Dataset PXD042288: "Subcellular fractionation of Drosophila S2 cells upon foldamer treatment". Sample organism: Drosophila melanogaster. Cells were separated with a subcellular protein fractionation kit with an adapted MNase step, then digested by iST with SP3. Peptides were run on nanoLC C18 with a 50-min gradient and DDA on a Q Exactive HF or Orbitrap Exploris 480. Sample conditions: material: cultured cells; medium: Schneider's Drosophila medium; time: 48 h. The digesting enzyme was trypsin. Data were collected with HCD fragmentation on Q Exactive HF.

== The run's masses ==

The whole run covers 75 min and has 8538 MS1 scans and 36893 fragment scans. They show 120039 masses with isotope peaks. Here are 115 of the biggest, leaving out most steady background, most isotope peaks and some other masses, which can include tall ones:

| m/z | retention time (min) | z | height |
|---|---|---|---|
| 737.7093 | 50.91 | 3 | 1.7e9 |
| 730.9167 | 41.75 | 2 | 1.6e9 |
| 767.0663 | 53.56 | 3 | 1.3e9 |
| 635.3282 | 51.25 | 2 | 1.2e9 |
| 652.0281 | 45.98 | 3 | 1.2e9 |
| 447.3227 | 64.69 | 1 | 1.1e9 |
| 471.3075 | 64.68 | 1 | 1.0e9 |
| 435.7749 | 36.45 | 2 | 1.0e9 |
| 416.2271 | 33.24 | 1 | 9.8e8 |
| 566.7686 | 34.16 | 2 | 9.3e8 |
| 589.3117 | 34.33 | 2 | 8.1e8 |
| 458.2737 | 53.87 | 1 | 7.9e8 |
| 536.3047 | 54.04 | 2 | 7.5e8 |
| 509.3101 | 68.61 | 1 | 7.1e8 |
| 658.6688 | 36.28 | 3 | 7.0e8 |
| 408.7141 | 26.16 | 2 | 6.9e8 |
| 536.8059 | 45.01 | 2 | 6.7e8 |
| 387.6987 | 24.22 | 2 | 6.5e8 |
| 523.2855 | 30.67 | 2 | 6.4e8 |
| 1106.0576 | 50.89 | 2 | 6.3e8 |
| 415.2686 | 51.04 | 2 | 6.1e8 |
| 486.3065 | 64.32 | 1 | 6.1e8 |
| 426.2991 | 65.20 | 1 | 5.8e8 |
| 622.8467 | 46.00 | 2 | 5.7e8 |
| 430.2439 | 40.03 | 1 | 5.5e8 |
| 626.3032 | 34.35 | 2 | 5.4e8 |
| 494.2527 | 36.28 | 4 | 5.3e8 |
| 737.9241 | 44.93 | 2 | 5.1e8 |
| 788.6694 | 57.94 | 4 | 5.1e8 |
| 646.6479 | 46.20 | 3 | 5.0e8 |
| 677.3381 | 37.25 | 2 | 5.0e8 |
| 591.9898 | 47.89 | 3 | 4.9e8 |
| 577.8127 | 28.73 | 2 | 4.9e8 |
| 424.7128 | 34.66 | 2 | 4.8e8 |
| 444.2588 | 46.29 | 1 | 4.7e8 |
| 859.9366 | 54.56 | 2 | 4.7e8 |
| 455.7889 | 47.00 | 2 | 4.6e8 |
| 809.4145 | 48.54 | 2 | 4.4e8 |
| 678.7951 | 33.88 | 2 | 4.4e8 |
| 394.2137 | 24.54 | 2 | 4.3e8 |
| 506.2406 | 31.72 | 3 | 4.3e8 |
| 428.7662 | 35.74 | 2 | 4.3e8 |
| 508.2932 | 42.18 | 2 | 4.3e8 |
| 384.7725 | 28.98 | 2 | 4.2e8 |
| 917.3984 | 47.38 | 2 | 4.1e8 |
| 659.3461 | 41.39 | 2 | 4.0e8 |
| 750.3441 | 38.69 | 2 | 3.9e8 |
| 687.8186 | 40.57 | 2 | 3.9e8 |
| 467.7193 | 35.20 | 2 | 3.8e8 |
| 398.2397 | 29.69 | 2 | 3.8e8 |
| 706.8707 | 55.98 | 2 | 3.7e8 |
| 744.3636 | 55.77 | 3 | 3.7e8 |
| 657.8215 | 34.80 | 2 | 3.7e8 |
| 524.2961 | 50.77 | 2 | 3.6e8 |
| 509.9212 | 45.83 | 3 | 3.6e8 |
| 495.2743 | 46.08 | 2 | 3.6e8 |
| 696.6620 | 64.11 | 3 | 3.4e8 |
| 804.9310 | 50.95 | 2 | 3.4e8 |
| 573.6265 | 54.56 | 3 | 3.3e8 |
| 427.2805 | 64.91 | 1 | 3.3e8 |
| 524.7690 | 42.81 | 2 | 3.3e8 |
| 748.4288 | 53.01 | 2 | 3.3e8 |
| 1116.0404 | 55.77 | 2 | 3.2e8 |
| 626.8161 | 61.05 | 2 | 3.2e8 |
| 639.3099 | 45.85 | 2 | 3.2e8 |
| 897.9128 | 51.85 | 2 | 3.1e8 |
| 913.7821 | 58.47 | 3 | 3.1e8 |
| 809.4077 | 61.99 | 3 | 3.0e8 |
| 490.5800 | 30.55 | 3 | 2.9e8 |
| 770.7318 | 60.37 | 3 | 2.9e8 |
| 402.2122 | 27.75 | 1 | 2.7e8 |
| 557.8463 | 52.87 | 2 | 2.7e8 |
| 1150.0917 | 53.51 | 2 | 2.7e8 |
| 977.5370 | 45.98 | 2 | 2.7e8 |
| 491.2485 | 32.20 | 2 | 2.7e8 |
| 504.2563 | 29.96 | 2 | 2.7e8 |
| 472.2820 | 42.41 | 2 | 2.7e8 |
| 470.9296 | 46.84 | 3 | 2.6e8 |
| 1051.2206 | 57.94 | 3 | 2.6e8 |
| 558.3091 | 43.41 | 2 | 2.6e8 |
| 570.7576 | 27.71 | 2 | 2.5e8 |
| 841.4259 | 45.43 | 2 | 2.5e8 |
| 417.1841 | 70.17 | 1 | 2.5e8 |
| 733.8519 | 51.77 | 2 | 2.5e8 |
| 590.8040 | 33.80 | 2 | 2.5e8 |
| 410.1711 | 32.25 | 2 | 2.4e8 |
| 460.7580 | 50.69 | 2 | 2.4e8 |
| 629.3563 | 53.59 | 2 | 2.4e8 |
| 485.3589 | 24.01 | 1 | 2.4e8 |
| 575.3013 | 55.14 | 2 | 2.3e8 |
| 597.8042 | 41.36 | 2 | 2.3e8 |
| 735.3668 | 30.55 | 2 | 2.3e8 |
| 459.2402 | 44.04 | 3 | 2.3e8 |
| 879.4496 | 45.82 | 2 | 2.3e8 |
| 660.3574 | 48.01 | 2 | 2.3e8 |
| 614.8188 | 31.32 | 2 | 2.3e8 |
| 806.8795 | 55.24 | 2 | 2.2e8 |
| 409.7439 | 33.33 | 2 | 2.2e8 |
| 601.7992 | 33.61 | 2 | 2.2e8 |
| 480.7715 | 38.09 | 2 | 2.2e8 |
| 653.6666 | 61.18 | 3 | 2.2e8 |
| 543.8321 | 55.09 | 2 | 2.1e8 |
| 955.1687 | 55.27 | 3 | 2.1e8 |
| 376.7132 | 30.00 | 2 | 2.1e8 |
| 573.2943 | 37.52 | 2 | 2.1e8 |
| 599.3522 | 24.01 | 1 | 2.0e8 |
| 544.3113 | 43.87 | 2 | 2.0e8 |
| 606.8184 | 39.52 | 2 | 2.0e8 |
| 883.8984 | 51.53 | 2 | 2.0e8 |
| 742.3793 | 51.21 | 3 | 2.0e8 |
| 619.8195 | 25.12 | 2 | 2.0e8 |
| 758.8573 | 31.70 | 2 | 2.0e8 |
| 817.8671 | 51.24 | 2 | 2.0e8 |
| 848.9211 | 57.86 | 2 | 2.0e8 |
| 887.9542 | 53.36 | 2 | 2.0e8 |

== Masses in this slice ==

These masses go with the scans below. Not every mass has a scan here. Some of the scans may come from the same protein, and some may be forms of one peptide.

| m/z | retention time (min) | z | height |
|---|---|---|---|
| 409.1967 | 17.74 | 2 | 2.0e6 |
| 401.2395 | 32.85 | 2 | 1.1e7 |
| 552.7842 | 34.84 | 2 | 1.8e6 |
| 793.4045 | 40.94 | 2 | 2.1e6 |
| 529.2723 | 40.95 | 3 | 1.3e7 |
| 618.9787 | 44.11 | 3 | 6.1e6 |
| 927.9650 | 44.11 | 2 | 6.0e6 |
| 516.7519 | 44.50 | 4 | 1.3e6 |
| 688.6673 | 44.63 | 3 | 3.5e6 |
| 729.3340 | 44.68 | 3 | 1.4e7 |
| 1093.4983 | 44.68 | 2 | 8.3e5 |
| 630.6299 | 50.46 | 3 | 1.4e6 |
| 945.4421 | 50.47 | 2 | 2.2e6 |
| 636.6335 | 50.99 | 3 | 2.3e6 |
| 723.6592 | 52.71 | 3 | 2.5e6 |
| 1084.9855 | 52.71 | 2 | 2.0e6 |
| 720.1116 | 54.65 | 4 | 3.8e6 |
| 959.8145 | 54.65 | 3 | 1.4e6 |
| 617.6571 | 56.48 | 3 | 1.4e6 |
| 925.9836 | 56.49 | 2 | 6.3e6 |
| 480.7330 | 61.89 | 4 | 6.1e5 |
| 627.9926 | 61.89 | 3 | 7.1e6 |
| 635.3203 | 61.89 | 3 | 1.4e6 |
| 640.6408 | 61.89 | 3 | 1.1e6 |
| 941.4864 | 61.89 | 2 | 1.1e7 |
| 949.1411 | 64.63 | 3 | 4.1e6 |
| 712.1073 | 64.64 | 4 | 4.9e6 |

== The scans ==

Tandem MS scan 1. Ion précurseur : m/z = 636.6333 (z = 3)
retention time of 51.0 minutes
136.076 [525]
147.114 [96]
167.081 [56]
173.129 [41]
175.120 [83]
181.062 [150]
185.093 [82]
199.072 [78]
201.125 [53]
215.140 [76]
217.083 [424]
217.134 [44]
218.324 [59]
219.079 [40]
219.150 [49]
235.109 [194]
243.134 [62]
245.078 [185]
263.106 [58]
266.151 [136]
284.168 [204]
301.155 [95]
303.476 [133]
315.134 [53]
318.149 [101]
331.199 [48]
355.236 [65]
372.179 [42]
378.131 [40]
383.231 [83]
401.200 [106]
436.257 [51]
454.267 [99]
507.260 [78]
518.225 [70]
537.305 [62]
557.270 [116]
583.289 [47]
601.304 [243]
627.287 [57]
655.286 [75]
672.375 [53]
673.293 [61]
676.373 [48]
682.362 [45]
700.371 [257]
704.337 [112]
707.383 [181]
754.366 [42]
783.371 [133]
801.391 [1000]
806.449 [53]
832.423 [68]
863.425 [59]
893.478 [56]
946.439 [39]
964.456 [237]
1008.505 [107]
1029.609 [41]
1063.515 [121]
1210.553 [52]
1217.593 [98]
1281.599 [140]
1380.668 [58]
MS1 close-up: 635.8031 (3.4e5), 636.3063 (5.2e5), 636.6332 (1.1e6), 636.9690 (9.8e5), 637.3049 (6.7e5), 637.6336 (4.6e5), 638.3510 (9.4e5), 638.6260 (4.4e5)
Rank 1: DEPSVVAM[+15.9949]VYPFTGDHK, 99%
Fragment matches: 147.114 = y1 +K; 284.168 = y2 +H; 557.270 = y5 +TGD; 704.337 = y6 +F; 801.391 = y7 +P; 401.200 = y7++; 964.456 = y8 +Y; 1063.515 = y9 +V; 1210.553 = y10 +M[+15.9949]; 1281.599 = y11 +A; 1380.668 = y12 +V; 832.423 = y15++ +PSV; 245.078 = b2 +DE; 946.439 = y8-H2O; 1217.593 = y11-CH4SO; 217.083 = a2; 167.081 = int. PS-H2O; 185.093 = int. PS; 219.079 = int. AM[+15.9949]; 318.149 = int. VAM[+15.9949]; 383.231 = int. PSVV; 454.267 = int. PSVVA; 507.260 = int. VYPF; 518.225 = int. PFTGD; 601.304 = int. PSVVAM[+15.9949]; 655.286 = int. PFTGDH; 136.076 = imm. Y

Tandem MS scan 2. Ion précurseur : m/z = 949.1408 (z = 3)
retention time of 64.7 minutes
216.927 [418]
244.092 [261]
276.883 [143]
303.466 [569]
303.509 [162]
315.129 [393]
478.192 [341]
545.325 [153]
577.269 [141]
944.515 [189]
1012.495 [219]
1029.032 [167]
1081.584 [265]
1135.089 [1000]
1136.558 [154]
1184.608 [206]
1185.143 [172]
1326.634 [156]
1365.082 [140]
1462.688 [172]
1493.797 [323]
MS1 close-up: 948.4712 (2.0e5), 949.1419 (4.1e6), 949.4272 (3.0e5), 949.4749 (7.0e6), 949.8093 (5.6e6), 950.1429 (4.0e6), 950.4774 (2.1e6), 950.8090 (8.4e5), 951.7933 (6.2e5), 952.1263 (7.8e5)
Rank 1: DAGAYVPDSFDTLGELIHHVYGELVK, 90%
Fragment matches: 545.325 = y5; 944.515 = y8 +HVY; 1081.584 = y9 +H; 1493.797 = y13; 1029.032 = y18++; 1135.089 = y20++ +PD; 1184.608 = y21++ +V; 244.092 = b3 +DAG; 315.129 = b4 +A; 478.192 = b5 +Y; 577.269 = b6 +V

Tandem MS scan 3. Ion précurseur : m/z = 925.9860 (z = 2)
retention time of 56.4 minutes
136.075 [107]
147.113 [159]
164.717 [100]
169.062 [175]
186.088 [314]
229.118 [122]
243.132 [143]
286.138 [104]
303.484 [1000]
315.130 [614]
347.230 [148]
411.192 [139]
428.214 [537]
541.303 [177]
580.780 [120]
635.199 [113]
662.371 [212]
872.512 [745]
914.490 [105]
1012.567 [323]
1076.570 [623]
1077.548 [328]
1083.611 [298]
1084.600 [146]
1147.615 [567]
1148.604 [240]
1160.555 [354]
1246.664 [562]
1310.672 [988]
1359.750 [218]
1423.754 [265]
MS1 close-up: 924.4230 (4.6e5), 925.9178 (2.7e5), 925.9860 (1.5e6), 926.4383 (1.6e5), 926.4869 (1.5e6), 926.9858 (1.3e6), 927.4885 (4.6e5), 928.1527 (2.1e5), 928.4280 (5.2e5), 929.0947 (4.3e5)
Rank 1: GQELIYAGM[+15.9949]PISEVLSK, 99%
Fragment matches: 147.113 = y1 +K; 347.230 = y3 +LS; 662.371 = y6 +SEV; 872.512 = y8 +PI; 1076.570 = y10 +GM[+15.9949]; 1147.615 = y11 +A; 1310.672 = y12 +Y; 1423.754 = y13 +I; 186.088 = b2 +GQ; 315.130 = b3 +E; 428.214 = b4 +L; 541.303 = b5 +I; 1012.567 = y10-CH4SO; 1083.611 = y11-CH4SO; 1246.664 = y12-CH4SO; 1359.750 = y13-CH4SO; 169.062 = b2-NH3; 411.192 = b4-NH3; 229.118 = int. EV; 136.075 = imm. Y

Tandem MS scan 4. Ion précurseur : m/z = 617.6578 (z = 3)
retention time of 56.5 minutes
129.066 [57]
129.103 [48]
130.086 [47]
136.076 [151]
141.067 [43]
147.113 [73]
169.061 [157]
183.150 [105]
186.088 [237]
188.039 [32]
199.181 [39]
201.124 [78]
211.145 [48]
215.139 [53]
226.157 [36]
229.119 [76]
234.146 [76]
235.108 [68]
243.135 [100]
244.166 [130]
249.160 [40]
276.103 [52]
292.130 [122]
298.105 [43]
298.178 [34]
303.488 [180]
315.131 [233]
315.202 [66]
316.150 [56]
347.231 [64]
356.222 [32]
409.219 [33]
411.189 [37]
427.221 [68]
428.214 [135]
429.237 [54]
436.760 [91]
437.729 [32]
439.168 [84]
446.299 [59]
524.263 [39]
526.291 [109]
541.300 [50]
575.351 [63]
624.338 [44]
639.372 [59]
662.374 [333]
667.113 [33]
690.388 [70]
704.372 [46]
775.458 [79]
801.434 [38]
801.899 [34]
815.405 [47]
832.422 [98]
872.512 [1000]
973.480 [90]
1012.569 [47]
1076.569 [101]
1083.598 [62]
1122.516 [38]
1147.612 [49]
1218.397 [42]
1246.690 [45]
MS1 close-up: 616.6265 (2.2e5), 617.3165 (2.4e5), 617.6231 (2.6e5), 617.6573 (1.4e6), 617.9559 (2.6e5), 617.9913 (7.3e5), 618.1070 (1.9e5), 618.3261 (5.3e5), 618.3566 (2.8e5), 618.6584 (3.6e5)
Same neutral mass as scan 3, in a different charge state and at about the same time. The peaks in common include scan 3's b4, b5, y1, y3, y6, y8, y10 and y11.
Rank 1: GQELIYAGM[+15.9949]PISEVLSK, 99%
Fragment matches: 147.113 = y1 +K; 234.146 = y2 +S; 347.231 = y3 +L; 446.299 = y4 +V; 662.374 = y6 +SE; 775.458 = y7 +I; 872.512 = y8 +P; 436.760 = y8++; 1076.569 = y10 +GM[+15.9949]; 1147.612 = y11 +A; 186.088 = b2 +GQ; 315.131 = b3 +E; 428.214 = b4 +L; 541.300 = b5 +I; 832.422 = b8 +YAG; 129.103 = y1-H2O; 130.086 = y1-NH3; 215.139 = y4-NH3++; 1012.569 = y10-CH4SO; 169.061 = b2-NH3; 298.105 = b3-NH3; 411.189 = b4-NH3; 129.066 = int. AG; 183.150 = int. PI-CO; 201.124 = int. IS; 211.145 = int. PI; 229.119 = int. EV; 235.108 = int. YA; 243.135 = int. EL; 276.103 = int. AGM[+15.9949]; 292.130 = int. YAG; 298.178 = int. PIS; 316.150 = int. SEV; 356.222 = int. ELI; 427.221 = int. PISE; 429.237 = int. ISEV; 439.168 = int. YAGM[+15.9949]; 526.291 = int. PISEV; 639.372 = int. PISEVL; 136.076 = imm. Y

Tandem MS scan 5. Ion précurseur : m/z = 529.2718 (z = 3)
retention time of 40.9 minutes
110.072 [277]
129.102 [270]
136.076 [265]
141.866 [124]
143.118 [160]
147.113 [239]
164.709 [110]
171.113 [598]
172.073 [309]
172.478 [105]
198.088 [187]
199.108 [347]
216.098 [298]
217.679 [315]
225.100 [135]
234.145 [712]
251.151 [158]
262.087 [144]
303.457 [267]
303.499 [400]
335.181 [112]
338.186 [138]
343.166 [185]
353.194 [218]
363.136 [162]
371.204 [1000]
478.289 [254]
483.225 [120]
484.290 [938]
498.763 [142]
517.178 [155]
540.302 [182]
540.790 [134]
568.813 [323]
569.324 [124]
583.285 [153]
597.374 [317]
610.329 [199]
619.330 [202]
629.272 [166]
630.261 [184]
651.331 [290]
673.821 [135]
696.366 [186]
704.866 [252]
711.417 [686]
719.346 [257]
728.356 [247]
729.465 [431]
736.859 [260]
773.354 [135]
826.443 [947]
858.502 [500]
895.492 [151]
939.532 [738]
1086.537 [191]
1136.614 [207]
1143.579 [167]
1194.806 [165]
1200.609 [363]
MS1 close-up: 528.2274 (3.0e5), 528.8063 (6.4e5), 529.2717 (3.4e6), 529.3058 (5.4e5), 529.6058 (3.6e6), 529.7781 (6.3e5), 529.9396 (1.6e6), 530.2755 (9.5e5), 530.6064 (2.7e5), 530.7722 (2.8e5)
Rank 1: IGNTGGM[+15.9949]LDNILHSK, 99%
Fragment matches: 147.113 = y1 +K; 234.145 = y2 +S; 371.204 = y3 +H; 484.290 = y4 +L; 597.374 = y5 +I; 711.417 = y6 +N; 826.443 = y7 +D; 939.532 = y8 +L; 1143.579 = y10 +GM[+15.9949]; 1200.609 = y11 +G; 651.331 = y12++ +T; 736.859 = y14++ +GN; 171.113 = b2 +IG; 129.102 = y1-H2O; 353.194 = y3-H2O; 1136.614 = y11-CH4SO; 619.330 = y12-CH4SO++; 704.866 = y14-CH4SO++; 728.356 = y14-NH3++; 483.225 = b6-NH3; 583.285 = b7-CH4SO; 629.272 = b7-H2O; 630.261 = b7-NH3; 696.366 = b8-CH4SO; 143.118 = a2; 172.073 = int. GN; 198.088 = int. NT-H2O; 216.098 = int. NT; 225.100 = int. HS; 251.151 = int. LH; 262.087 = int. GGM[+15.9949]; 338.186 = int. LHS; 363.136 = int. TGGM[+15.9949]; 110.072 = imm. H

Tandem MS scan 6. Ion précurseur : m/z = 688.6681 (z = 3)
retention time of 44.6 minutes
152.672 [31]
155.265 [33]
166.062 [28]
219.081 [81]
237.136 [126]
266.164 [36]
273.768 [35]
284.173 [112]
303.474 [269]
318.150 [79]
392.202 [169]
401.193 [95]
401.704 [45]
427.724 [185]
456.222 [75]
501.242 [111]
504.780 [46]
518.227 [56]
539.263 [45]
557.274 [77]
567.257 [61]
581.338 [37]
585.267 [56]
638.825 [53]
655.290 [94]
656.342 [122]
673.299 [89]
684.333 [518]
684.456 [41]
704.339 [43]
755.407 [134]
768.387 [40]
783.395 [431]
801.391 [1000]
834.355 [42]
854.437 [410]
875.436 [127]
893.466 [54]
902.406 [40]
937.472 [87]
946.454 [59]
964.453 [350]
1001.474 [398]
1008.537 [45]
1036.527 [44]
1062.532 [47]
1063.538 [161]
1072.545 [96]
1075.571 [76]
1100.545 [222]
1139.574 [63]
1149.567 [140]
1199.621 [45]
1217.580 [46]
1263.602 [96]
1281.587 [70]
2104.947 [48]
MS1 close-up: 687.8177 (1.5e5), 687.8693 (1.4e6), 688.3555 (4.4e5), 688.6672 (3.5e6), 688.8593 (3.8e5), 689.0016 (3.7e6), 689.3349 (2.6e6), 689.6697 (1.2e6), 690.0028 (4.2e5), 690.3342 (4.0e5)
Against scan 1, the neutral mass is about 156.10 Da heavier. Recurring here: that scan's y2, y5, y6, y7, y7++, y8, y9 and y11.
Rank 1: RDEPSVVAM[+15.9949]VYPFTGDHK, 99%
Fragment matches: 284.173 = y2 +HK; 456.222 = y4 +GD; 557.274 = y5 +T; 704.339 = y6 +F; 801.391 = y7 +P; 401.193 = y7++; 964.453 = y8 +Y; 1063.538 = y9 +V; 1281.587 = y11 +AM[+15.9949]; 585.267 = b5; 684.333 = b6 +V; 783.395 = b7 +V; 392.202 = b7++; 854.437 = b8 +A; 427.724 = b8++; 1001.474 = b9 +M[+15.9949]; 501.242 = b9++; 1100.545 = b10 +V; 1263.602 = b11 +Y; 266.164 = y2-H2O; 539.263 = y5-H2O; 946.454 = y8-H2O; 567.257 = b5-H2O; 937.472 = b9-CH4SO; 656.342 = a6; 755.407 = a7; 1072.545 = a10; 219.081 = int. AM[+15.9949]; 318.150 = int. VAM[+15.9949]; 518.227 = int. PFTGD; 655.290 = int. PFTGDH

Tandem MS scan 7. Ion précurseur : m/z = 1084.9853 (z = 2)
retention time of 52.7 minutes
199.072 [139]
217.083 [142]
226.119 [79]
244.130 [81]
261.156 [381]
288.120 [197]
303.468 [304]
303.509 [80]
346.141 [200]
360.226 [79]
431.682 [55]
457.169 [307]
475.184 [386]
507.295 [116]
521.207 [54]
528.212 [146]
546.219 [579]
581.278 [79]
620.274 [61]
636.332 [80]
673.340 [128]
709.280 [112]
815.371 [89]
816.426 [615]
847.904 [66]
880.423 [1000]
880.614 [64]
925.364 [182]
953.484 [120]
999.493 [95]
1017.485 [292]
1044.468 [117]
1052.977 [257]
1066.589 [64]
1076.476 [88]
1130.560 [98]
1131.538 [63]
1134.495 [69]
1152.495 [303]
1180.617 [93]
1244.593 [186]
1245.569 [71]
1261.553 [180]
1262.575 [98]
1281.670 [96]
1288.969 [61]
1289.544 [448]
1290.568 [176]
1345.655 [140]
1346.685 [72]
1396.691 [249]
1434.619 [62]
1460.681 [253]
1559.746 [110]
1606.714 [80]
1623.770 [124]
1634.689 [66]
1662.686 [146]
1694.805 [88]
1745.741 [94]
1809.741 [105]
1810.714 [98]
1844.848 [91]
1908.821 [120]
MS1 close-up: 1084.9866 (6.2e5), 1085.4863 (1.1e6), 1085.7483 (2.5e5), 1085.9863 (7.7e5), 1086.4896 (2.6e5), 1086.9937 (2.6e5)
Rank 1: [-17.0265]-QFSEAYDTNLHPM[+15.9949]EFVNK, 99%
Fragment matches: 261.156 = y2 +NK; 360.226 = y3 +V; 507.295 = y4 +F; 636.332 = y5 +E; 880.423 = y7 +PM[+15.9949]; 1017.485 = y8 +H; 1130.560 = y9 +L; 1244.593 = y10 +N; 1345.655 = y11 +T; 673.340 = y11++; 1460.681 = y12 +D; 1623.770 = y13 +Y; 1694.805 = y14 +A; 847.904 = y14++; 346.141 = b3 +[-17.0265]-QFS; 475.184 = b4 +E; 546.219 = b5 +A; 709.280 = b6 +Y; 925.364 = b8 +DT; 1152.495 = b10 +NL; 1289.544 = b11 +H; 1662.686 = b14 +PM[+15.9949]E; 1809.741 = b15 +F; 1908.821 = b16 +V; 244.130 = y2-NH3; 816.426 = y7-CH4SO; 953.484 = y8-CH4SO; 1180.617 = y10-CH4SO; 1281.670 = y11-CH4SO; 1396.691 = y12-CH4SO; 1559.746 = y13-CH4SO; 1606.714 = y13-NH3; 457.169 = b4-H2O; 528.212 = b5-H2O; 1134.495 = b10-H2O; 1745.741 = b15-CH4SO; 1261.553 = a11; 1634.689 = a14; 1076.476 = precursor-NH3++; 199.072 = int. SE-H2O; 217.083 = int. SE; 288.120 = int. SEA; 521.207 = int. PM[+15.9949]EF; 620.274 = int. PM[+15.9949]EFV

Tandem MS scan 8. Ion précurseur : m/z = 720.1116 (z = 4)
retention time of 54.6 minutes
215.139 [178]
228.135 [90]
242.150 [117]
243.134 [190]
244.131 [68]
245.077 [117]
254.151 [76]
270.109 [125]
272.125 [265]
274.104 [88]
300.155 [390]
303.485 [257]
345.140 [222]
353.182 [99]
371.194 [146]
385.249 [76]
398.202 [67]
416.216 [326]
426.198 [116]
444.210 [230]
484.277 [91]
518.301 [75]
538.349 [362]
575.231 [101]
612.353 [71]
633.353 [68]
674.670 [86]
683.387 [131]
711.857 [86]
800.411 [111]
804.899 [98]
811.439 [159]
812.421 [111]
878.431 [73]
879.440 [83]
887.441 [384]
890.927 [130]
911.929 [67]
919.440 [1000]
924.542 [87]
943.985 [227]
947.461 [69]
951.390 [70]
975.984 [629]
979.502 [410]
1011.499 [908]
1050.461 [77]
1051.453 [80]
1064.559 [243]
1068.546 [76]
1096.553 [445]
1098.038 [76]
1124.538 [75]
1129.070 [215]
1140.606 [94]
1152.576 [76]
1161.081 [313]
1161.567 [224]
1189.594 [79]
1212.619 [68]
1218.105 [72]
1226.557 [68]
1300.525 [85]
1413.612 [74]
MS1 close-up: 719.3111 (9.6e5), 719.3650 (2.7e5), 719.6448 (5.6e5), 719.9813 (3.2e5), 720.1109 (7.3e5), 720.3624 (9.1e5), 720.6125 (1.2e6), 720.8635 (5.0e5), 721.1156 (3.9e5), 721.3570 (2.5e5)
Rank 1: ATDGVIEGIAIGGDRYPGSTFM[+15.9949]DHILR, 99%
Fragment matches: 538.349 = y4; 800.411 = y6 +M[+15.9949]D; 398.202 = y10+++; 804.899 = y13++ +RYP; 890.927 = y15++ +GD; 919.440 = y16++ +G; 975.984 = y17++ +I; 1011.499 = y18++ +A; 674.670 = y18+++; 1096.553 = y20++ +GI; 1161.081 = y21++ +E; 345.140 = b4; 444.210 = b5 +V; 887.441 = y16-CH4SO++; 943.985 = y17-CH4SO++; 979.502 = y18-CH4SO++; 1064.559 = y20-CH4SO++; 1129.070 = y21-CH4SO++; 1152.576 = y21-NH3++; 270.109 = b3-H2O; 426.198 = b5-H2O; 416.216 = a5; 215.139 = int. IE-CO; 228.135 = int. IGG; 242.150 = int. GIA; 243.134 = int. IE; 272.125 = int. DGV; 274.104 = int. TDG; 300.155 = int. IEG; 371.194 = int. EGIA

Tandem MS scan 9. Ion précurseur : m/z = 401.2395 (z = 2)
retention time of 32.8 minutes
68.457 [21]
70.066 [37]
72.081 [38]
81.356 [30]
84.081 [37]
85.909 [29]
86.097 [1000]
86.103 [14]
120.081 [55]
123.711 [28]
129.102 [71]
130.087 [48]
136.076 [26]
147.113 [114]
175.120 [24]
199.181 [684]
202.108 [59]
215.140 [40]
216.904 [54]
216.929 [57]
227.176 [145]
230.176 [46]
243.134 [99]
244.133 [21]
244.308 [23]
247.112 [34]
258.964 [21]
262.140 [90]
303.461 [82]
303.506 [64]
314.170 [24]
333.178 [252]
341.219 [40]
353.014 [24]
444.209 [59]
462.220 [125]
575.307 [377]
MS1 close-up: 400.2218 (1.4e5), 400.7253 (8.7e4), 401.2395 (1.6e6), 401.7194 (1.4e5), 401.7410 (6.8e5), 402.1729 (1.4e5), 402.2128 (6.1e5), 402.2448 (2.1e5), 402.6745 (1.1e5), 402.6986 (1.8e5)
Rank 1: LIIEADK, 99%
Fragment matches: 147.113 = y1 +K; 262.140 = y2 +D; 333.178 = y3 +A; 462.220 = y4 +E; 575.307 = y5 +I; 227.176 = b2 +LI; 129.102 = y1-H2O; 130.087 = y1-NH3; 244.133 = y2-H2O; 444.209 = y4-H2O; 199.181 = a2; 215.140 = int. IE-CO; 243.134 = int. IE; 314.170 = int. IEA; 84.081 = imm. K-NH3; 86.097 = imm. L/I

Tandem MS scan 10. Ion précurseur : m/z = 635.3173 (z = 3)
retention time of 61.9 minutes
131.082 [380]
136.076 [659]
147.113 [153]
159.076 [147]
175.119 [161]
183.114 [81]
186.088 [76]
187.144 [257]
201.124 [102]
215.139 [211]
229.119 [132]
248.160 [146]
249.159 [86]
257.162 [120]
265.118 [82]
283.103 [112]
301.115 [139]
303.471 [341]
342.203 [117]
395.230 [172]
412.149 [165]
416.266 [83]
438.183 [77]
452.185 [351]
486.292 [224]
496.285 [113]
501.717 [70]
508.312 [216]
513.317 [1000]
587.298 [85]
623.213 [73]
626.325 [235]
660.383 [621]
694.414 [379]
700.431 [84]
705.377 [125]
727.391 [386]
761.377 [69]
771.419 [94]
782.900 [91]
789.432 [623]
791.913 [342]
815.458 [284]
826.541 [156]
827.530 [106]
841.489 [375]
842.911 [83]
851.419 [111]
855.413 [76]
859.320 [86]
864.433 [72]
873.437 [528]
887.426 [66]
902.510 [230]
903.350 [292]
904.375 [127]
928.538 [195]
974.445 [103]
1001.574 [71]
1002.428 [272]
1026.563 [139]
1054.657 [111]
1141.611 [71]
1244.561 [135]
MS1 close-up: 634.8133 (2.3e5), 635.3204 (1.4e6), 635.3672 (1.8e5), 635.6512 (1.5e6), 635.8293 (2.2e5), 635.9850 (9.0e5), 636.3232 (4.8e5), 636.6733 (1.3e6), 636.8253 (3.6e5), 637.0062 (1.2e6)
Rank 1: SAYESTLEVLEFPQIR plus a sodium ion in place of a proton (+21.982 Da), site not determined, 90%
Fragment matches: 175.119 = y1 +R; 416.266 = y3 +QI; 513.317 = y4 +P; 257.162 = y4++; 660.383 = y5 +F; 789.432 = y6 +E; 902.510 = y7 +L; 1001.574 = y8 +V; 727.391 = y12++; 791.913 = y13++ +E; 873.437 = y14++ +Y; 159.076 = b2 +SA; 1002.428 = b9; 1244.561 = b11 +LE; 496.285 = y4-NH3; 771.419 = y6-H2O; 782.900 = y13-H2O++; 864.433 = y14-H2O++; 131.082 = a2; 974.445 = a9; 187.144 = int. TL-CO; 215.139 = int. TL; 265.118 = int. LE[+21.9819]; 342.203 = int. VLE; 136.076 = imm. Y

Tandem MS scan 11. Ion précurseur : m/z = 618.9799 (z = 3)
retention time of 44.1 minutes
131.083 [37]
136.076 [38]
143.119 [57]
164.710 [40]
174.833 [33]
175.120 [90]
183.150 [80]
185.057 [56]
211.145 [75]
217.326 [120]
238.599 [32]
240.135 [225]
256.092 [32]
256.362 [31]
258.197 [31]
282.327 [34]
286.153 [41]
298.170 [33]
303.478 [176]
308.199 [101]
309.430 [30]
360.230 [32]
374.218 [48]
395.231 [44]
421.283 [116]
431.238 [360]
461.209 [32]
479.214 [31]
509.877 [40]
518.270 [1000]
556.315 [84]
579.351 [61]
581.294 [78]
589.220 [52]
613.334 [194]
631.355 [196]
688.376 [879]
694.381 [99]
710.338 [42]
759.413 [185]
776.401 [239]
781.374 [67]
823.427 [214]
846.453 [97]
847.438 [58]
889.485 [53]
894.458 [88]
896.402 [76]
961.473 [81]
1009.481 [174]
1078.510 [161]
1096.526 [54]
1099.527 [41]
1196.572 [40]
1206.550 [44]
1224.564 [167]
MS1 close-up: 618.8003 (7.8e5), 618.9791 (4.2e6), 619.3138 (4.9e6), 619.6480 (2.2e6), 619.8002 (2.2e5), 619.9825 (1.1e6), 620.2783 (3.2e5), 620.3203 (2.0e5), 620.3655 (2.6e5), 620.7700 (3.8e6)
Rank 1: LPPISADEADSAGISGAQR, 99%
Fragment matches: 175.120 = y1 +R; 374.218 = y3 +AQ; 431.238 = y4 +G; 518.270 = y5 +S; 631.355 = y6 +I; 688.376 = y7 +G; 759.413 = y8 +A; 846.453 = y9 +S; 961.473 = y10 +D; 211.145 = b2 +LP; 308.199 = b3 +P; 421.283 = b4 +I; 579.351 = b6 +SA; 694.381 = b7 +D; 823.427 = b8 +E; 894.458 = b9 +A; 1009.481 = b10 +D; 1096.526 = b11 +S; 1224.564 = b13 +AG; 286.153 = y2-NH3; 1078.510 = b11-H2O; 183.150 = a2; 395.231 = int. PPIS; 581.294 = int. PPISAD

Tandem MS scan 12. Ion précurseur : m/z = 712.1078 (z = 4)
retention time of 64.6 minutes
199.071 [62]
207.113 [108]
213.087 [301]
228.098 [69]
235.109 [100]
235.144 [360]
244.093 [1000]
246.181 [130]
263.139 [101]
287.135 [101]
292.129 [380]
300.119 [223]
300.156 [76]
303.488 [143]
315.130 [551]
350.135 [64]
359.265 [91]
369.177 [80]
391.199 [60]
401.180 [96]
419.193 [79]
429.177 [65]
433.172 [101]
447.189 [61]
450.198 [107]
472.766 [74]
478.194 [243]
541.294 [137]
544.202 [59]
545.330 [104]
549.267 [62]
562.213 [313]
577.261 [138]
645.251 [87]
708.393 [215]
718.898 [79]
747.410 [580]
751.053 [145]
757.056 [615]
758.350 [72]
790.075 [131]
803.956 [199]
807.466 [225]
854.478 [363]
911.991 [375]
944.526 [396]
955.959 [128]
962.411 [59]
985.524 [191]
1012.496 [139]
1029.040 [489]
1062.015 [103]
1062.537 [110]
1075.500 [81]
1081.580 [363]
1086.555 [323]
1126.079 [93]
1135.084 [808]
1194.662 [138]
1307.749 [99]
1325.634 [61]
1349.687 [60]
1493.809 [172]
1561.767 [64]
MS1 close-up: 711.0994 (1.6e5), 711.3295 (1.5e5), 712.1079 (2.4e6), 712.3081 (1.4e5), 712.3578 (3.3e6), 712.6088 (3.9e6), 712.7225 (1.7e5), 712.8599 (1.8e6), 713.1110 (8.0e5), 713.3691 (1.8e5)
The same neutral mass as scan 2, at another charge and at about the same time. Shared peaks include scan 2's b5, b6, y5, y8, y9, y13, y18++ and y20++.
Rank 1: DAGAYVPDSFDTLGELIHHVYGELVK, 99%
Fragment matches: 246.181 = y2 +VK; 359.265 = y3 +L; 545.330 = y5 +GE; 708.393 = y6 +Y; 807.466 = y7 +V; 944.526 = y8 +H; 472.766 = y8++; 1081.580 = y9 +H; 541.294 = y9++; 1194.662 = y10 +I; 1307.749 = y11 +L; 718.898 = y12++ +E; 1493.809 = y13 +G; 747.410 = y13++; 803.956 = y14++ +L; 854.478 = y15++ +T; 911.991 = y16++ +D; 985.524 = y17++ +F; 1029.040 = y18++ +S; 1086.555 = y19++ +D; 1135.084 = y20++ +P; 757.056 = y20+++; 790.075 = y21+++ +V; 244.093 = b3 +DAG; 315.130 = b4 +A; 478.194 = b5 +Y; 577.261 = b6 +V; 1126.079 = y20-H2O++; 287.135 = a4; 450.198 = a5; 549.267 = a6; 207.113 = int. AY-CO; 213.087 = int. PD; 235.109 = int. AY; 235.144 = int. YV-CO; 263.139 = int. YV; 292.129 = int. GAY; 300.119 = int. PDS; 300.156 = int. LGE; 350.135 = int. DSF; 391.199 = int. GAYV; 447.189 = int. PDSF; 562.213 = int. PDSFD

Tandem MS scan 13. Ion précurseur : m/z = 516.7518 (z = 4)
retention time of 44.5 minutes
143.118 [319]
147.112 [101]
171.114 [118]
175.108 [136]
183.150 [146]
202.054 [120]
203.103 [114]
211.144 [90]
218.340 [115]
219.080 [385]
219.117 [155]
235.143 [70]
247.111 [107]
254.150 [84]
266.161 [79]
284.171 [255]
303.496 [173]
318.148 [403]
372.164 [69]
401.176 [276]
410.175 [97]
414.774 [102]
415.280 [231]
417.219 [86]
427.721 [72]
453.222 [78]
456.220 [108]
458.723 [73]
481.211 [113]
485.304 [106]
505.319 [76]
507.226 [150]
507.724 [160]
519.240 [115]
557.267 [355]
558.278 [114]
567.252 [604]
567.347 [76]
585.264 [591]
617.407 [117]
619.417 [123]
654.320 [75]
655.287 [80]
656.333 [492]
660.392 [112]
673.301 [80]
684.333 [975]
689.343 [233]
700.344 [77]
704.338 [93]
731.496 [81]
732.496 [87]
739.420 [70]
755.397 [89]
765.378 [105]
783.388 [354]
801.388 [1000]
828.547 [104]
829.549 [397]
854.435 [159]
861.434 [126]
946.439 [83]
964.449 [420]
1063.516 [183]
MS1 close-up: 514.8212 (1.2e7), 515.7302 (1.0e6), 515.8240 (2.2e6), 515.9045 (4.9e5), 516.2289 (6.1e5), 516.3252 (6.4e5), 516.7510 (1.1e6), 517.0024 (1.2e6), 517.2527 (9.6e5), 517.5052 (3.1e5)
Same neutral mass as scan 6, in a different charge state and at about the same time. The peaks in common include scan 6's b8++, y2, y4, y5, y6, y7, y8 and y9.
Rank 1: RDEPSVVAM[+15.9949]VYPFTGDHK, 99%
Fragment matches: 147.112 = y1 +K; 284.171 = y2 +H; 456.220 = y4 +GD; 557.267 = y5 +T; 704.338 = y6 +F; 801.388 = y7 +P; 964.449 = y8 +Y; 1063.516 = y9 +V; 401.176 = b3 +RDE; 585.264 = b5 +PS; 684.333 = b6 +V; 783.388 = b7 +V; 854.435 = b8 +A; 427.721 = b8++; 266.161 = y2-H2O; 946.439 = y8-H2O; 567.252 = b5-H2O; 656.333 = a6; 143.118 = int. VA-CO; 171.114 = int. VA; 219.080 = int. AM[+15.9949]; 219.117 = int. M[+15.9949]V-CO; 247.111 = int. M[+15.9949]V; 318.148 = int. VAM[+15.9949]; 410.175 = int. M[+15.9949]VY; 417.219 = int. VVAM[+15.9949]; 481.211 = int. AM[+15.9949]VY; 507.226 = int. M[+15.9949]VYP; 655.287 = int. PFTGDH

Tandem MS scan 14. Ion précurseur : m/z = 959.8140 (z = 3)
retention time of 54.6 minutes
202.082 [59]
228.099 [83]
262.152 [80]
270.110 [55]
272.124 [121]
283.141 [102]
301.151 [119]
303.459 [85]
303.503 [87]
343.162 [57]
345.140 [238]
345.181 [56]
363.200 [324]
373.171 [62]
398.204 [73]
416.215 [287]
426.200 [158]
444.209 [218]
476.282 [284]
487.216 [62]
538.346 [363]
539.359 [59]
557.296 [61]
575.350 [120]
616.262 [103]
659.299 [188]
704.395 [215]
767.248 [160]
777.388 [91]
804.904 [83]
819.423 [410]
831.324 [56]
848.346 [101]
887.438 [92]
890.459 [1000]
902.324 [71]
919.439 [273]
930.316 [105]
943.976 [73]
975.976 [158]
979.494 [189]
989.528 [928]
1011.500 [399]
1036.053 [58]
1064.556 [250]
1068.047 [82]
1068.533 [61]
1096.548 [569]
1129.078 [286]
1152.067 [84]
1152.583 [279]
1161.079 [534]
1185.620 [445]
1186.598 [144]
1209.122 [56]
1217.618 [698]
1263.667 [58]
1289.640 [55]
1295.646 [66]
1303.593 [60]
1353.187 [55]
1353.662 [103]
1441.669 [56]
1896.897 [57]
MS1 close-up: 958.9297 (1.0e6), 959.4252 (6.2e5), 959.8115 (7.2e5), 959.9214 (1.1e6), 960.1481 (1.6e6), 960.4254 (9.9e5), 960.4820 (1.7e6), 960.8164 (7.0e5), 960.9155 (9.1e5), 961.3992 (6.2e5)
Same neutral mass as scan 8, at another charge and at about the same time. Shared peaks include that scan's b5, y4, y13++, y16++, y17++, y18++, y20++ and y21++.
Rank 1: ATDGVIEGIAIGGDRYPGSTFM[+15.9949]DHILR, 99%
Fragment matches: 538.346 = y4; 1289.640 = y11; 804.904 = y13++ +RY; 919.439 = y16++ +GGD; 975.976 = y17++ +I; 1011.500 = y18++ +A; 1068.047 = y19++ +I; 1096.548 = y20++ +G; 1161.079 = y21++ +E; 1217.618 = y22++ +I; 1295.646 = y24++ +GV; 1353.187 = y25++ +D; 345.140 = b4; 444.209 = b5 +V; 557.296 = b6 +I; 887.438 = y16-CH4SO++; 943.976 = y17-CH4SO++; 979.494 = y18-CH4SO++; 1064.556 = y20-CH4SO++; 1129.078 = y21-CH4SO++; 1152.067 = y21-H2O++; 1185.620 = y22-CH4SO++; 1209.122 = y22-NH3++; 1263.667 = y24-CH4SO++; 270.110 = b3-H2O; 426.200 = b5-H2O; 416.215 = a5; 272.124 = int. DGV; 343.162 = int. IGGD; 373.171 = int. TDGV

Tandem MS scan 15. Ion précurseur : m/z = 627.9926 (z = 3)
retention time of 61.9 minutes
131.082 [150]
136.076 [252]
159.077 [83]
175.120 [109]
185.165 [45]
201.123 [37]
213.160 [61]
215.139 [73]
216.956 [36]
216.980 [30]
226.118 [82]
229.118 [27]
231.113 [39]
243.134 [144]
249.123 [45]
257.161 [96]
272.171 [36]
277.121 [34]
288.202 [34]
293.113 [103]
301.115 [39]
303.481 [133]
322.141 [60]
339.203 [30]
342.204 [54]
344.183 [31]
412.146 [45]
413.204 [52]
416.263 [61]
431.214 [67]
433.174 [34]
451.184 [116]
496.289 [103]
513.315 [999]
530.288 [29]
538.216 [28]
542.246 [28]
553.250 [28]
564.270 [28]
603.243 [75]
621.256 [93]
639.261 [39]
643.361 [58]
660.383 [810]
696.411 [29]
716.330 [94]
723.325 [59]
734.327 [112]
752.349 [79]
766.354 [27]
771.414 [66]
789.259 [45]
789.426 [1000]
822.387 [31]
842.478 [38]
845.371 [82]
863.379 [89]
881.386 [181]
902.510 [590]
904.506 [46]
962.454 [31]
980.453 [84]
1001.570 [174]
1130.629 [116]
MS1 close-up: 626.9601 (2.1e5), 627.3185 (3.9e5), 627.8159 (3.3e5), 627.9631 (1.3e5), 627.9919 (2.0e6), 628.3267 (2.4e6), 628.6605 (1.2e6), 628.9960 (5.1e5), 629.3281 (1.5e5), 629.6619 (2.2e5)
Against scan 10, the neutral mass is about 21.97 Da lighter. Shared peaks include scan 10's y1, y3, y4, y4++, y5, y6, y7 and y8. Moved by the same mass: that scan's b9 to 980.453.
Rank 1: SAYESTLEVLEFPQIR, 99%
Fragment matches: 175.120 = y1 +R; 288.202 = y2 +I; 416.263 = y3 +Q; 513.315 = y4 +P; 257.161 = y4++; 660.383 = y5 +F; 789.426 = y6 +E; 902.510 = y7 +L; 1001.570 = y8 +V; 1130.629 = y9 +E; 159.077 = b2 +SA; 322.141 = b3 +Y; 451.184 = b4 +E; 538.216 = b5 +S; 639.261 = b6 +T; 752.349 = b7 +L; 881.386 = b8 +E; 980.453 = b9 +V; 496.289 = y4-NH3; 643.361 = y5-NH3; 771.414 = y6-H2O; 433.174 = b4-H2O; 621.256 = b6-H2O; 734.327 = b7-H2O; 863.379 = b8-H2O; 962.454 = b9-H2O; 131.082 = a2; 185.165 = int. VL-CO; 201.123 = int. EV-CO; 213.160 = int. VL; 215.139 = int. TL; 226.118 = int. PQ; 229.118 = int. EV; 243.134 = int. LE; 249.123 = int. EF-CO; 277.121 = int. EF; 293.113 = int. YE; 339.203 = int. PQI; 342.204 = int. LEV; 344.183 = int. TLE; 431.214 = int. ESTL; 136.076 = imm. Y

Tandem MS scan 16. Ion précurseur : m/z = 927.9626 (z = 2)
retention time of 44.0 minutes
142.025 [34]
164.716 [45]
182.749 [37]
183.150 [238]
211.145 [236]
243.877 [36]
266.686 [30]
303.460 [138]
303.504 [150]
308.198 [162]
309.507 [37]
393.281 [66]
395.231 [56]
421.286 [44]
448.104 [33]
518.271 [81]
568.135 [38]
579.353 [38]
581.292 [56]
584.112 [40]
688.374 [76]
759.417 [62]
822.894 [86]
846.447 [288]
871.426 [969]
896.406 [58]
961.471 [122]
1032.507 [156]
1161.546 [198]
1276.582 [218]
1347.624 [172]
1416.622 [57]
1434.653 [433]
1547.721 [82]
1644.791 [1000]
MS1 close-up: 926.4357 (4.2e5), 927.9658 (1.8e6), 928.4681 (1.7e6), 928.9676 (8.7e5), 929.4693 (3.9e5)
The same neutral mass as scan 11, in a different charge state and at about the same time. Shared peaks include that scan's b3, b4, b6, y5, y7, y8, y9 and y10.
Rank 1: LPPISADEADSAGISGAQR, 99%
Fragment matches: 518.271 = y5; 688.374 = y7 +GI; 759.417 = y8 +A; 846.447 = y9 +S; 961.471 = y10 +D; 1032.507 = y11 +A; 1161.546 = y12 +E; 1276.582 = y13 +D; 1347.624 = y14 +A; 1434.653 = y15 +S; 1547.721 = y16 +I; 1644.791 = y17 +P; 822.894 = y17++; 871.426 = y18++ +P; 211.145 = b2 +LP; 308.198 = b3 +P; 421.286 = b4 +I; 579.353 = b6 +SA; 183.150 = a2; 395.231 = int. PPIS; 581.292 = int. PPISAD

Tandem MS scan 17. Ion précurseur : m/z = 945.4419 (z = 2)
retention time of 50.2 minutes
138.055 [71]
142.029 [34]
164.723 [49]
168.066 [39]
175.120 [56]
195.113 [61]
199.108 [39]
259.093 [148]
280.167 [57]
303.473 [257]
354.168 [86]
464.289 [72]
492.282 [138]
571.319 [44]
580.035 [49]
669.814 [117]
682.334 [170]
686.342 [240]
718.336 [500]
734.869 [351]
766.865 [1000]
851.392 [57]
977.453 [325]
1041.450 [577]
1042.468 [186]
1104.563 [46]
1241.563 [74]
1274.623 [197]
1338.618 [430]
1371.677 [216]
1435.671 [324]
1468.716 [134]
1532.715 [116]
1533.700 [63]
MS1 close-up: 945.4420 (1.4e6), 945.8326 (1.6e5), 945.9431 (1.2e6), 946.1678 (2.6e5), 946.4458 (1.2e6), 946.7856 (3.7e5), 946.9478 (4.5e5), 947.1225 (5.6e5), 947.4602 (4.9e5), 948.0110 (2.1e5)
Rank 1: EEVPPPTVPM[+15.9949]DYSWAR, 99%
Fragment matches: 175.120 = y1 +R; 682.334 = y5; 1041.450 = y8 +PM[+15.9949]D; 1241.563 = y10 +TV; 1338.618 = y11 +P; 669.814 = y11++; 1435.671 = y12 +P; 718.336 = y12++; 1532.715 = y13 +P; 766.865 = y13++; 259.093 = b2 +EE; 977.453 = y8-CH4SO; 1274.623 = y11-CH4SO; 1371.677 = y12-CH4SO; 686.342 = y12-CH4SO++; 1468.716 = y13-CH4SO; 734.869 = y13-CH4SO++; 195.113 = int. PP; 199.108 = int. PT; 492.282 = int. PPPTV

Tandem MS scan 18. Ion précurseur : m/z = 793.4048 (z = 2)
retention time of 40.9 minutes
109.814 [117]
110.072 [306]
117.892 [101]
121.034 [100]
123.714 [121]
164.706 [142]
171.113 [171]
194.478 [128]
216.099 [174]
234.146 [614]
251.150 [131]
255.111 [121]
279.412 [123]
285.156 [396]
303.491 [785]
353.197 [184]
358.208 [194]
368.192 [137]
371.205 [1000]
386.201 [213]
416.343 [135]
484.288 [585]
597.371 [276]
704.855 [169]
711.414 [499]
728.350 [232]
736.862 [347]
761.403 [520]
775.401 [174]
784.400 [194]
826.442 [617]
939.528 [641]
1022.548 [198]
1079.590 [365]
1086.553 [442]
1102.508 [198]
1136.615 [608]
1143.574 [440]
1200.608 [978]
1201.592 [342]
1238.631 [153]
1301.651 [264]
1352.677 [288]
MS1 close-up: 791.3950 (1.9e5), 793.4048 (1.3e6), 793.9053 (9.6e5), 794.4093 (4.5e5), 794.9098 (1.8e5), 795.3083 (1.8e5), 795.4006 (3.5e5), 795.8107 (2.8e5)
Same neutral mass as scan 5, in a different charge state and at about the same time. Recurring here: scan 5's y4, y5, y6, y7, y8, y10, y11 and y14++.
Rank 1: IGNTGGM[+15.9949]LDNILHSK, 99%
Fragment matches: 234.146 = y2 +SK; 371.205 = y3 +H; 484.288 = y4 +L; 597.371 = y5 +I; 711.414 = y6 +N; 826.442 = y7 +D; 939.528 = y8 +L; 1086.553 = y9 +M[+15.9949]; 1143.574 = y10 +G; 1200.608 = y11 +G; 1301.651 = y12 +T; 736.862 = y14++ +GN; 171.113 = b2 +IG; 285.156 = b3 +N; 386.201 = b4 +T; 1102.508 = b11; 1352.677 = b13 +LH; 353.197 = y3-H2O; 1079.590 = y10-CH4SO; 728.350 = y14-NH3++; 368.192 = b4-H2O; 358.208 = a4; 761.403 = precursor-CH4SO++; 784.400 = precursor-H2O++; 216.099 = int. NT; 251.150 = int. LH; 110.072 = imm. H

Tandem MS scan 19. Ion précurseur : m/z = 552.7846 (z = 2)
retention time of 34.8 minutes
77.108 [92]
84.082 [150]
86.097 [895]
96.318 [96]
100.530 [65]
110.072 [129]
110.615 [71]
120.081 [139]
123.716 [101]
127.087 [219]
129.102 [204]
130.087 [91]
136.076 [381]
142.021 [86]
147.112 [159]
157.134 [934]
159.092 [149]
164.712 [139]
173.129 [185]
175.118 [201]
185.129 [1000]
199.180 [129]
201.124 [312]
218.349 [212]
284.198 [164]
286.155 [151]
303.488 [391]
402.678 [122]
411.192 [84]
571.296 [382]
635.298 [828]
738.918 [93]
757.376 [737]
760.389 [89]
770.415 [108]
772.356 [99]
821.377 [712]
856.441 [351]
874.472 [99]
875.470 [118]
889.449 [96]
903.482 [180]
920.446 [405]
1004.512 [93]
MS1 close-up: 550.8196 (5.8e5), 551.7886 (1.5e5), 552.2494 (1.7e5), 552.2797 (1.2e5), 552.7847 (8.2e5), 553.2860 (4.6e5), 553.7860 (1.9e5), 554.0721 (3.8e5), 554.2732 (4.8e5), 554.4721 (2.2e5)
Rank 1: AIVWGM[+15.9949]QQR, 98%
Fragment matches: 175.118 = y1 +R; 635.298 = y5; 821.377 = y6 +W; 411.192 = y6++; 920.446 = y7 +V; 185.129 = b2 +AI; 284.198 = b3 +V; 286.155 = y2-NH3; 571.296 = y5-CH4SO; 757.376 = y6-CH4SO; 402.678 = y6-NH3++; 856.441 = y7-CH4SO; 157.134 = a2; 86.097 = imm. L/I; 159.092 = imm. W

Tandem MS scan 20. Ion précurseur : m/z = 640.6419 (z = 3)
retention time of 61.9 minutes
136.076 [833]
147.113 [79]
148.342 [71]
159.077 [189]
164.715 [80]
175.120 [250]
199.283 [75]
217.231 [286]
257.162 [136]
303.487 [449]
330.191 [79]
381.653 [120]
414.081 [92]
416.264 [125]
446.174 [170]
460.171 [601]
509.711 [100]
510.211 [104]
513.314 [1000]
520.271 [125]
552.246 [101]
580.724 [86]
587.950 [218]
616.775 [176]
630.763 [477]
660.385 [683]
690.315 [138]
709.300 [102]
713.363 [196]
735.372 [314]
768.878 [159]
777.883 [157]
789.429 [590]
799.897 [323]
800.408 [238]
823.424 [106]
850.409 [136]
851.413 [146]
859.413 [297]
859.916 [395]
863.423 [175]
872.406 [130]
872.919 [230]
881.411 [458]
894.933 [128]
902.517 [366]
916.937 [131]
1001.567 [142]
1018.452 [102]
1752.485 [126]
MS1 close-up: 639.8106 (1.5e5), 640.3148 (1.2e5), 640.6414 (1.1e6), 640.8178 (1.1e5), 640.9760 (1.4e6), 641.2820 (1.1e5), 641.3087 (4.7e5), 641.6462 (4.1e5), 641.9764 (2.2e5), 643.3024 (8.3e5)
Compared with scan 15, this peptide measures about 37.95 Da heavier. Shared peaks include that scan's y1, y3, y4, y4++, y5, y6, y7 and y8.
Rank 1: SAYESTLEVLEFPQIR and a calcium ion in place of two protons (+37.947 Da), position not fixed by the fragments, 90%
Fragment matches: 175.120 = y1 +R; 416.264 = y3 +QI; 513.314 = y4 +P; 257.162 = y4++; 660.385 = y5 +F; 789.429 = y6 +E; 902.517 = y7 +L; 1001.567 = y8 +V; 735.372 = y12++; 799.897 = y13++ +E; 587.950 = y14+++ +Y; 916.937 = y15++ +A; 159.077 = b2 +SA; 872.919 = y14-NH3++; 136.076 = imm. Y

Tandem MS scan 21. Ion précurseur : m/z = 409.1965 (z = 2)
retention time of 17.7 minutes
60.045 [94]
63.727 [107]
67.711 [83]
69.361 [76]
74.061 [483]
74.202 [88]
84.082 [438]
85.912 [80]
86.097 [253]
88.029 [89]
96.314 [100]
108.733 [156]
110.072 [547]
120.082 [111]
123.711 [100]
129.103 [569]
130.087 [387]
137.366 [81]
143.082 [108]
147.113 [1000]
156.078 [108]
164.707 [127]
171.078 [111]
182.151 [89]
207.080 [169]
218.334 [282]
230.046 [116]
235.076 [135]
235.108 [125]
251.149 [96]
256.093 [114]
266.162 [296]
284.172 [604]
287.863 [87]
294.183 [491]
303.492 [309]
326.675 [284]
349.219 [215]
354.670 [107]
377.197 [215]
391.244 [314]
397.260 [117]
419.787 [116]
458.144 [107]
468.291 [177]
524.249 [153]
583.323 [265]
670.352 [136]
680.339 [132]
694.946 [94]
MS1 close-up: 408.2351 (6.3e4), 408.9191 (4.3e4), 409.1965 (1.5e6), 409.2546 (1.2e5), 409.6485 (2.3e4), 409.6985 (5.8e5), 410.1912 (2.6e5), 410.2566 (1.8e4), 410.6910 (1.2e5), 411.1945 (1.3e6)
Rank 1: M[+15.9949]SDAIHK, 99%
Fragment matches: 147.113 = y1 +K; 284.172 = y2 +H; 397.260 = y3 +I; 468.291 = y4 +A; 583.323 = y5 +D; 670.352 = y6 +S; 235.076 = b2 +M[+15.9949]S; 129.103 = y1-H2O; 130.087 = y1-NH3; 266.162 = y2-H2O; 326.675 = y6-H2O++; 171.078 = b2-CH4SO; 207.080 = a2; 377.197 = precursor-CH4SO++; 60.045 = imm. S; 84.082 = imm. K-NH3; 86.097 = imm. L/I; 110.072 = imm. H

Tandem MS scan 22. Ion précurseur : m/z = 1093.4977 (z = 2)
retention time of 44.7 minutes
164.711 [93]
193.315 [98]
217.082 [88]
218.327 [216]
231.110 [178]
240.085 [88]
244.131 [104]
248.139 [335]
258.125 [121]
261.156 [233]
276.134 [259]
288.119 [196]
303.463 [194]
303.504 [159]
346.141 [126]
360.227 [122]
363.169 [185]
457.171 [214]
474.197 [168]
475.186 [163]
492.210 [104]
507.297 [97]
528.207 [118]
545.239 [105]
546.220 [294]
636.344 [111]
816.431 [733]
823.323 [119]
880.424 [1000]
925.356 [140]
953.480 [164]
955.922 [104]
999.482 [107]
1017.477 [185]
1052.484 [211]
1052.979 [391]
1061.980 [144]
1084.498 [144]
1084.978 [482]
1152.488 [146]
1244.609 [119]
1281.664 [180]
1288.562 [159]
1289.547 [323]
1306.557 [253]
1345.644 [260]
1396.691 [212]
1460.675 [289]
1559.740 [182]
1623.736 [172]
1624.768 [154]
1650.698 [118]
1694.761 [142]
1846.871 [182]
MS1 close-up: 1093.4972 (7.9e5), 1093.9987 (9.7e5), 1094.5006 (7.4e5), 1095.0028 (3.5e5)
Compared with scan 7, the neutral mass is about 17.02 Da heavier. Shared peaks include scan 7's y4, y5, y7, y8, y10, y11, y12 and y13. Moved by the same mass: scan 7's b3 to 363.169, b4 to 492.210, b11 to 1306.557.
Rank 1: QFSEAYDTNLHPM[+15.9949]EFVNK, 99%
Fragment matches: 261.156 = y2 +NK; 360.227 = y3 +V; 507.297 = y4 +F; 636.344 = y5 +E; 880.424 = y7 +PM[+15.9949]; 1017.477 = y8 +H; 1244.609 = y10 +NL; 1345.644 = y11 +T; 1460.675 = y12 +D; 1623.736 = y13 +Y; 1694.761 = y14 +A; 955.922 = y16++ +SE; 276.134 = b2 +QF; 363.169 = b3 +S; 492.210 = b4 +E; 1306.557 = b11; 244.131 = y2-NH3; 953.480 = y8-CH4SO; 999.482 = y8-H2O; 1281.664 = y11-CH4SO; 1396.691 = y12-CH4SO; 1559.740 = y13-CH4SO; 258.125 = b2-H2O; 346.141 = b3-NH3; 474.197 = b4-H2O; 475.186 = b4-NH3; 545.239 = b5-H2O; 546.220 = b5-NH3; 823.323 = b7-H2O; 925.356 = b8-NH3; 1152.488 = b10-NH3; 1288.562 = b11-H2O; 1289.547 = b11-NH3; 248.139 = a2; 1084.498 = precursor-H2O++; 1084.978 = precursor-NH3++; 217.082 = int. SE; 288.119 = int. SEA

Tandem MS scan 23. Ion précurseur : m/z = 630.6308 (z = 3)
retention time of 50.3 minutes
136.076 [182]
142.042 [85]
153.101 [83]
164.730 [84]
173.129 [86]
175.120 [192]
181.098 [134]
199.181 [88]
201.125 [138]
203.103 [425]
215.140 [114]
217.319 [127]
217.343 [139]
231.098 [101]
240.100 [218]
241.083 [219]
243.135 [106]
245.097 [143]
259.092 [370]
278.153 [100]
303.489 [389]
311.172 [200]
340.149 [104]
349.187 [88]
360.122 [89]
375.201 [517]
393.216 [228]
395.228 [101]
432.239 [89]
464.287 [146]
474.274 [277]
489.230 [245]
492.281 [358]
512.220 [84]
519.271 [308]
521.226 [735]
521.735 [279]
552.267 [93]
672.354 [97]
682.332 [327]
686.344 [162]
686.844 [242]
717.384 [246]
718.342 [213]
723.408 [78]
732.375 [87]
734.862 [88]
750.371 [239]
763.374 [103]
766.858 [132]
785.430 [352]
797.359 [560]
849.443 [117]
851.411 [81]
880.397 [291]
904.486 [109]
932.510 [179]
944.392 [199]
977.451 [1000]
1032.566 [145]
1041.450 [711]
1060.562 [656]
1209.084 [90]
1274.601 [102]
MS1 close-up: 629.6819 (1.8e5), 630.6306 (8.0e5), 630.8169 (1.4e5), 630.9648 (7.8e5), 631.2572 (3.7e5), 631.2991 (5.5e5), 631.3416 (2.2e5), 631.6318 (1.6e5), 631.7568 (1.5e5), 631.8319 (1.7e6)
Same neutral mass as scan 17, at another charge and at about the same time. Shared peaks include scan 17's b2, y1, y5, y8, y12++ and y13++.
Rank 1: EEVPPPTVPM[+15.9949]DYSWAR, 99%
Fragment matches: 175.120 = y1 +R; 432.239 = y3 +WA; 519.271 = y4 +S; 682.332 = y5 +Y; 797.359 = y6 +D; 944.392 = y7 +M[+15.9949]; 1041.450 = y8 +P; 521.226 = y8++; 718.342 = y12++; 766.858 = y13++ +P; 259.092 = b2 +EE; 552.267 = b5 +VPP; 750.371 = b7 +PT; 849.443 = b8 +V; 880.397 = y7-CH4SO; 977.451 = y8-CH4SO; 489.230 = y8-CH4SO++; 512.220 = y8-H2O++; 686.344 = y12-CH4SO++; 734.862 = y13-CH4SO++; 241.083 = b2-H2O; 340.149 = b3-H2O; 231.098 = a2; 360.122 = int. PM[+15.9949]D; 393.216 = int. PPPT; 395.228 = int. PPTV; 492.281 = int. PPPTV; 136.076 = imm. Y; 686.844 = y12-CH4SO++ isotope

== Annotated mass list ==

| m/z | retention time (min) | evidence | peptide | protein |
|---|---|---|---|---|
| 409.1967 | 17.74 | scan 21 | M[+15.9949]SDAIHK | Acly |
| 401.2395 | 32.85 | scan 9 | LIIEADK | Acly |
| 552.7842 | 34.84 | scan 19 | AIVWGM[+15.9949]QQR | Acly |
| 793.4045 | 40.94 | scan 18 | IGNTGGM[+15.9949]LDNILHSK | Acly |
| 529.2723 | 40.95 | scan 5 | IGNTGGM[+15.9949]LDNILHSK | Acly |
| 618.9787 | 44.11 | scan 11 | LPPISADEADSAGISGAQR | Acly |
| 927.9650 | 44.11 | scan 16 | LPPISADEADSAGISGAQR | Acly |
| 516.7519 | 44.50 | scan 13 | RDEPSVVAM[+15.9949]VYPFTGDHK | Acly |
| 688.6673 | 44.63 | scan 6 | RDEPSVVAM[+15.9949]VYPFTGDHK | Acly |
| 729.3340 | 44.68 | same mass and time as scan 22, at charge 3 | QFSEAYDTNLHPM[+15.9949]EFVNK | Acly |
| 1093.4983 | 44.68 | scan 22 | QFSEAYDTNLHPM[+15.9949]EFVNK | Acly |
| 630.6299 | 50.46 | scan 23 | EEVPPPTVPM[+15.9949]DYSWAR | Acly |
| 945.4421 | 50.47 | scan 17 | EEVPPPTVPM[+15.9949]DYSWAR | Acly |
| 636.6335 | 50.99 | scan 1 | DEPSVVAM[+15.9949]VYPFTGDHK | Acly |
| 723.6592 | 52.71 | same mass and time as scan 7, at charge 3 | [-17.0265]-QFSEAYDTNLHPM[+15.9949]EFVNK | Acly |
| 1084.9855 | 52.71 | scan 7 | [-17.0265]-QFSEAYDTNLHPM[+15.9949]EFVNK | Acly |
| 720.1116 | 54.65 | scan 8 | ATDGVIEGIAIGGDRYPGSTFM[+15.9949]DHILR | Acly |
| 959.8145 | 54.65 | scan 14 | ATDGVIEGIAIGGDRYPGSTFM[+15.9949]DHILR | Acly |
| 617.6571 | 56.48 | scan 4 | GQELIYAGM[+15.9949]PISEVLSK | Acly |
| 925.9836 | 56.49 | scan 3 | GQELIYAGM[+15.9949]PISEVLSK | Acly |
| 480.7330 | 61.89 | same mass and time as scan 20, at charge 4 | SAYESTLEVLEFPQIR + a calcium ion in place of two protons (+37.947 Da) (site open) | Acly |
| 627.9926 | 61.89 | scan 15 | SAYESTLEVLEFPQIR | Acly |
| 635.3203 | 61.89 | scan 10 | SAYESTLEVLEFPQIR, carrying a sodium ion in place of a proton (+21.982 Da) at an undetermined site | Acly |
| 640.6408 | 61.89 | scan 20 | SAYESTLEVLEFPQIR + a calcium ion in place of two protons (+37.947 Da) (site open) | Acly |
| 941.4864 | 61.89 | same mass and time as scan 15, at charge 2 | SAYESTLEVLEFPQIR | Acly |
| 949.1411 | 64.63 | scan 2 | DAGAYVPDSFDTLGELIHHVYGELVK | Acly |
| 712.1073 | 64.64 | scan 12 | DAGAYVPDSFDTLGELIHHVYGELVK | Acly |

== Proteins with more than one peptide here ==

- Scans 1, 2, 3, 4, 5, 6, 7, 8, 9, 10, 11, 12, 13, 14, 15, 16, 17, 18, 19, 20, 21, 22 and 23: 13 peptides of ATP-citrate synthase (Acly, Q7KN85). These scans cover residues 477-495, 511-519, 533-550, 568-574, 589-604, 621-627, 648-662, 689-715, 793-818, 826-841, 861-877 and 957-974 of its 1112 residues.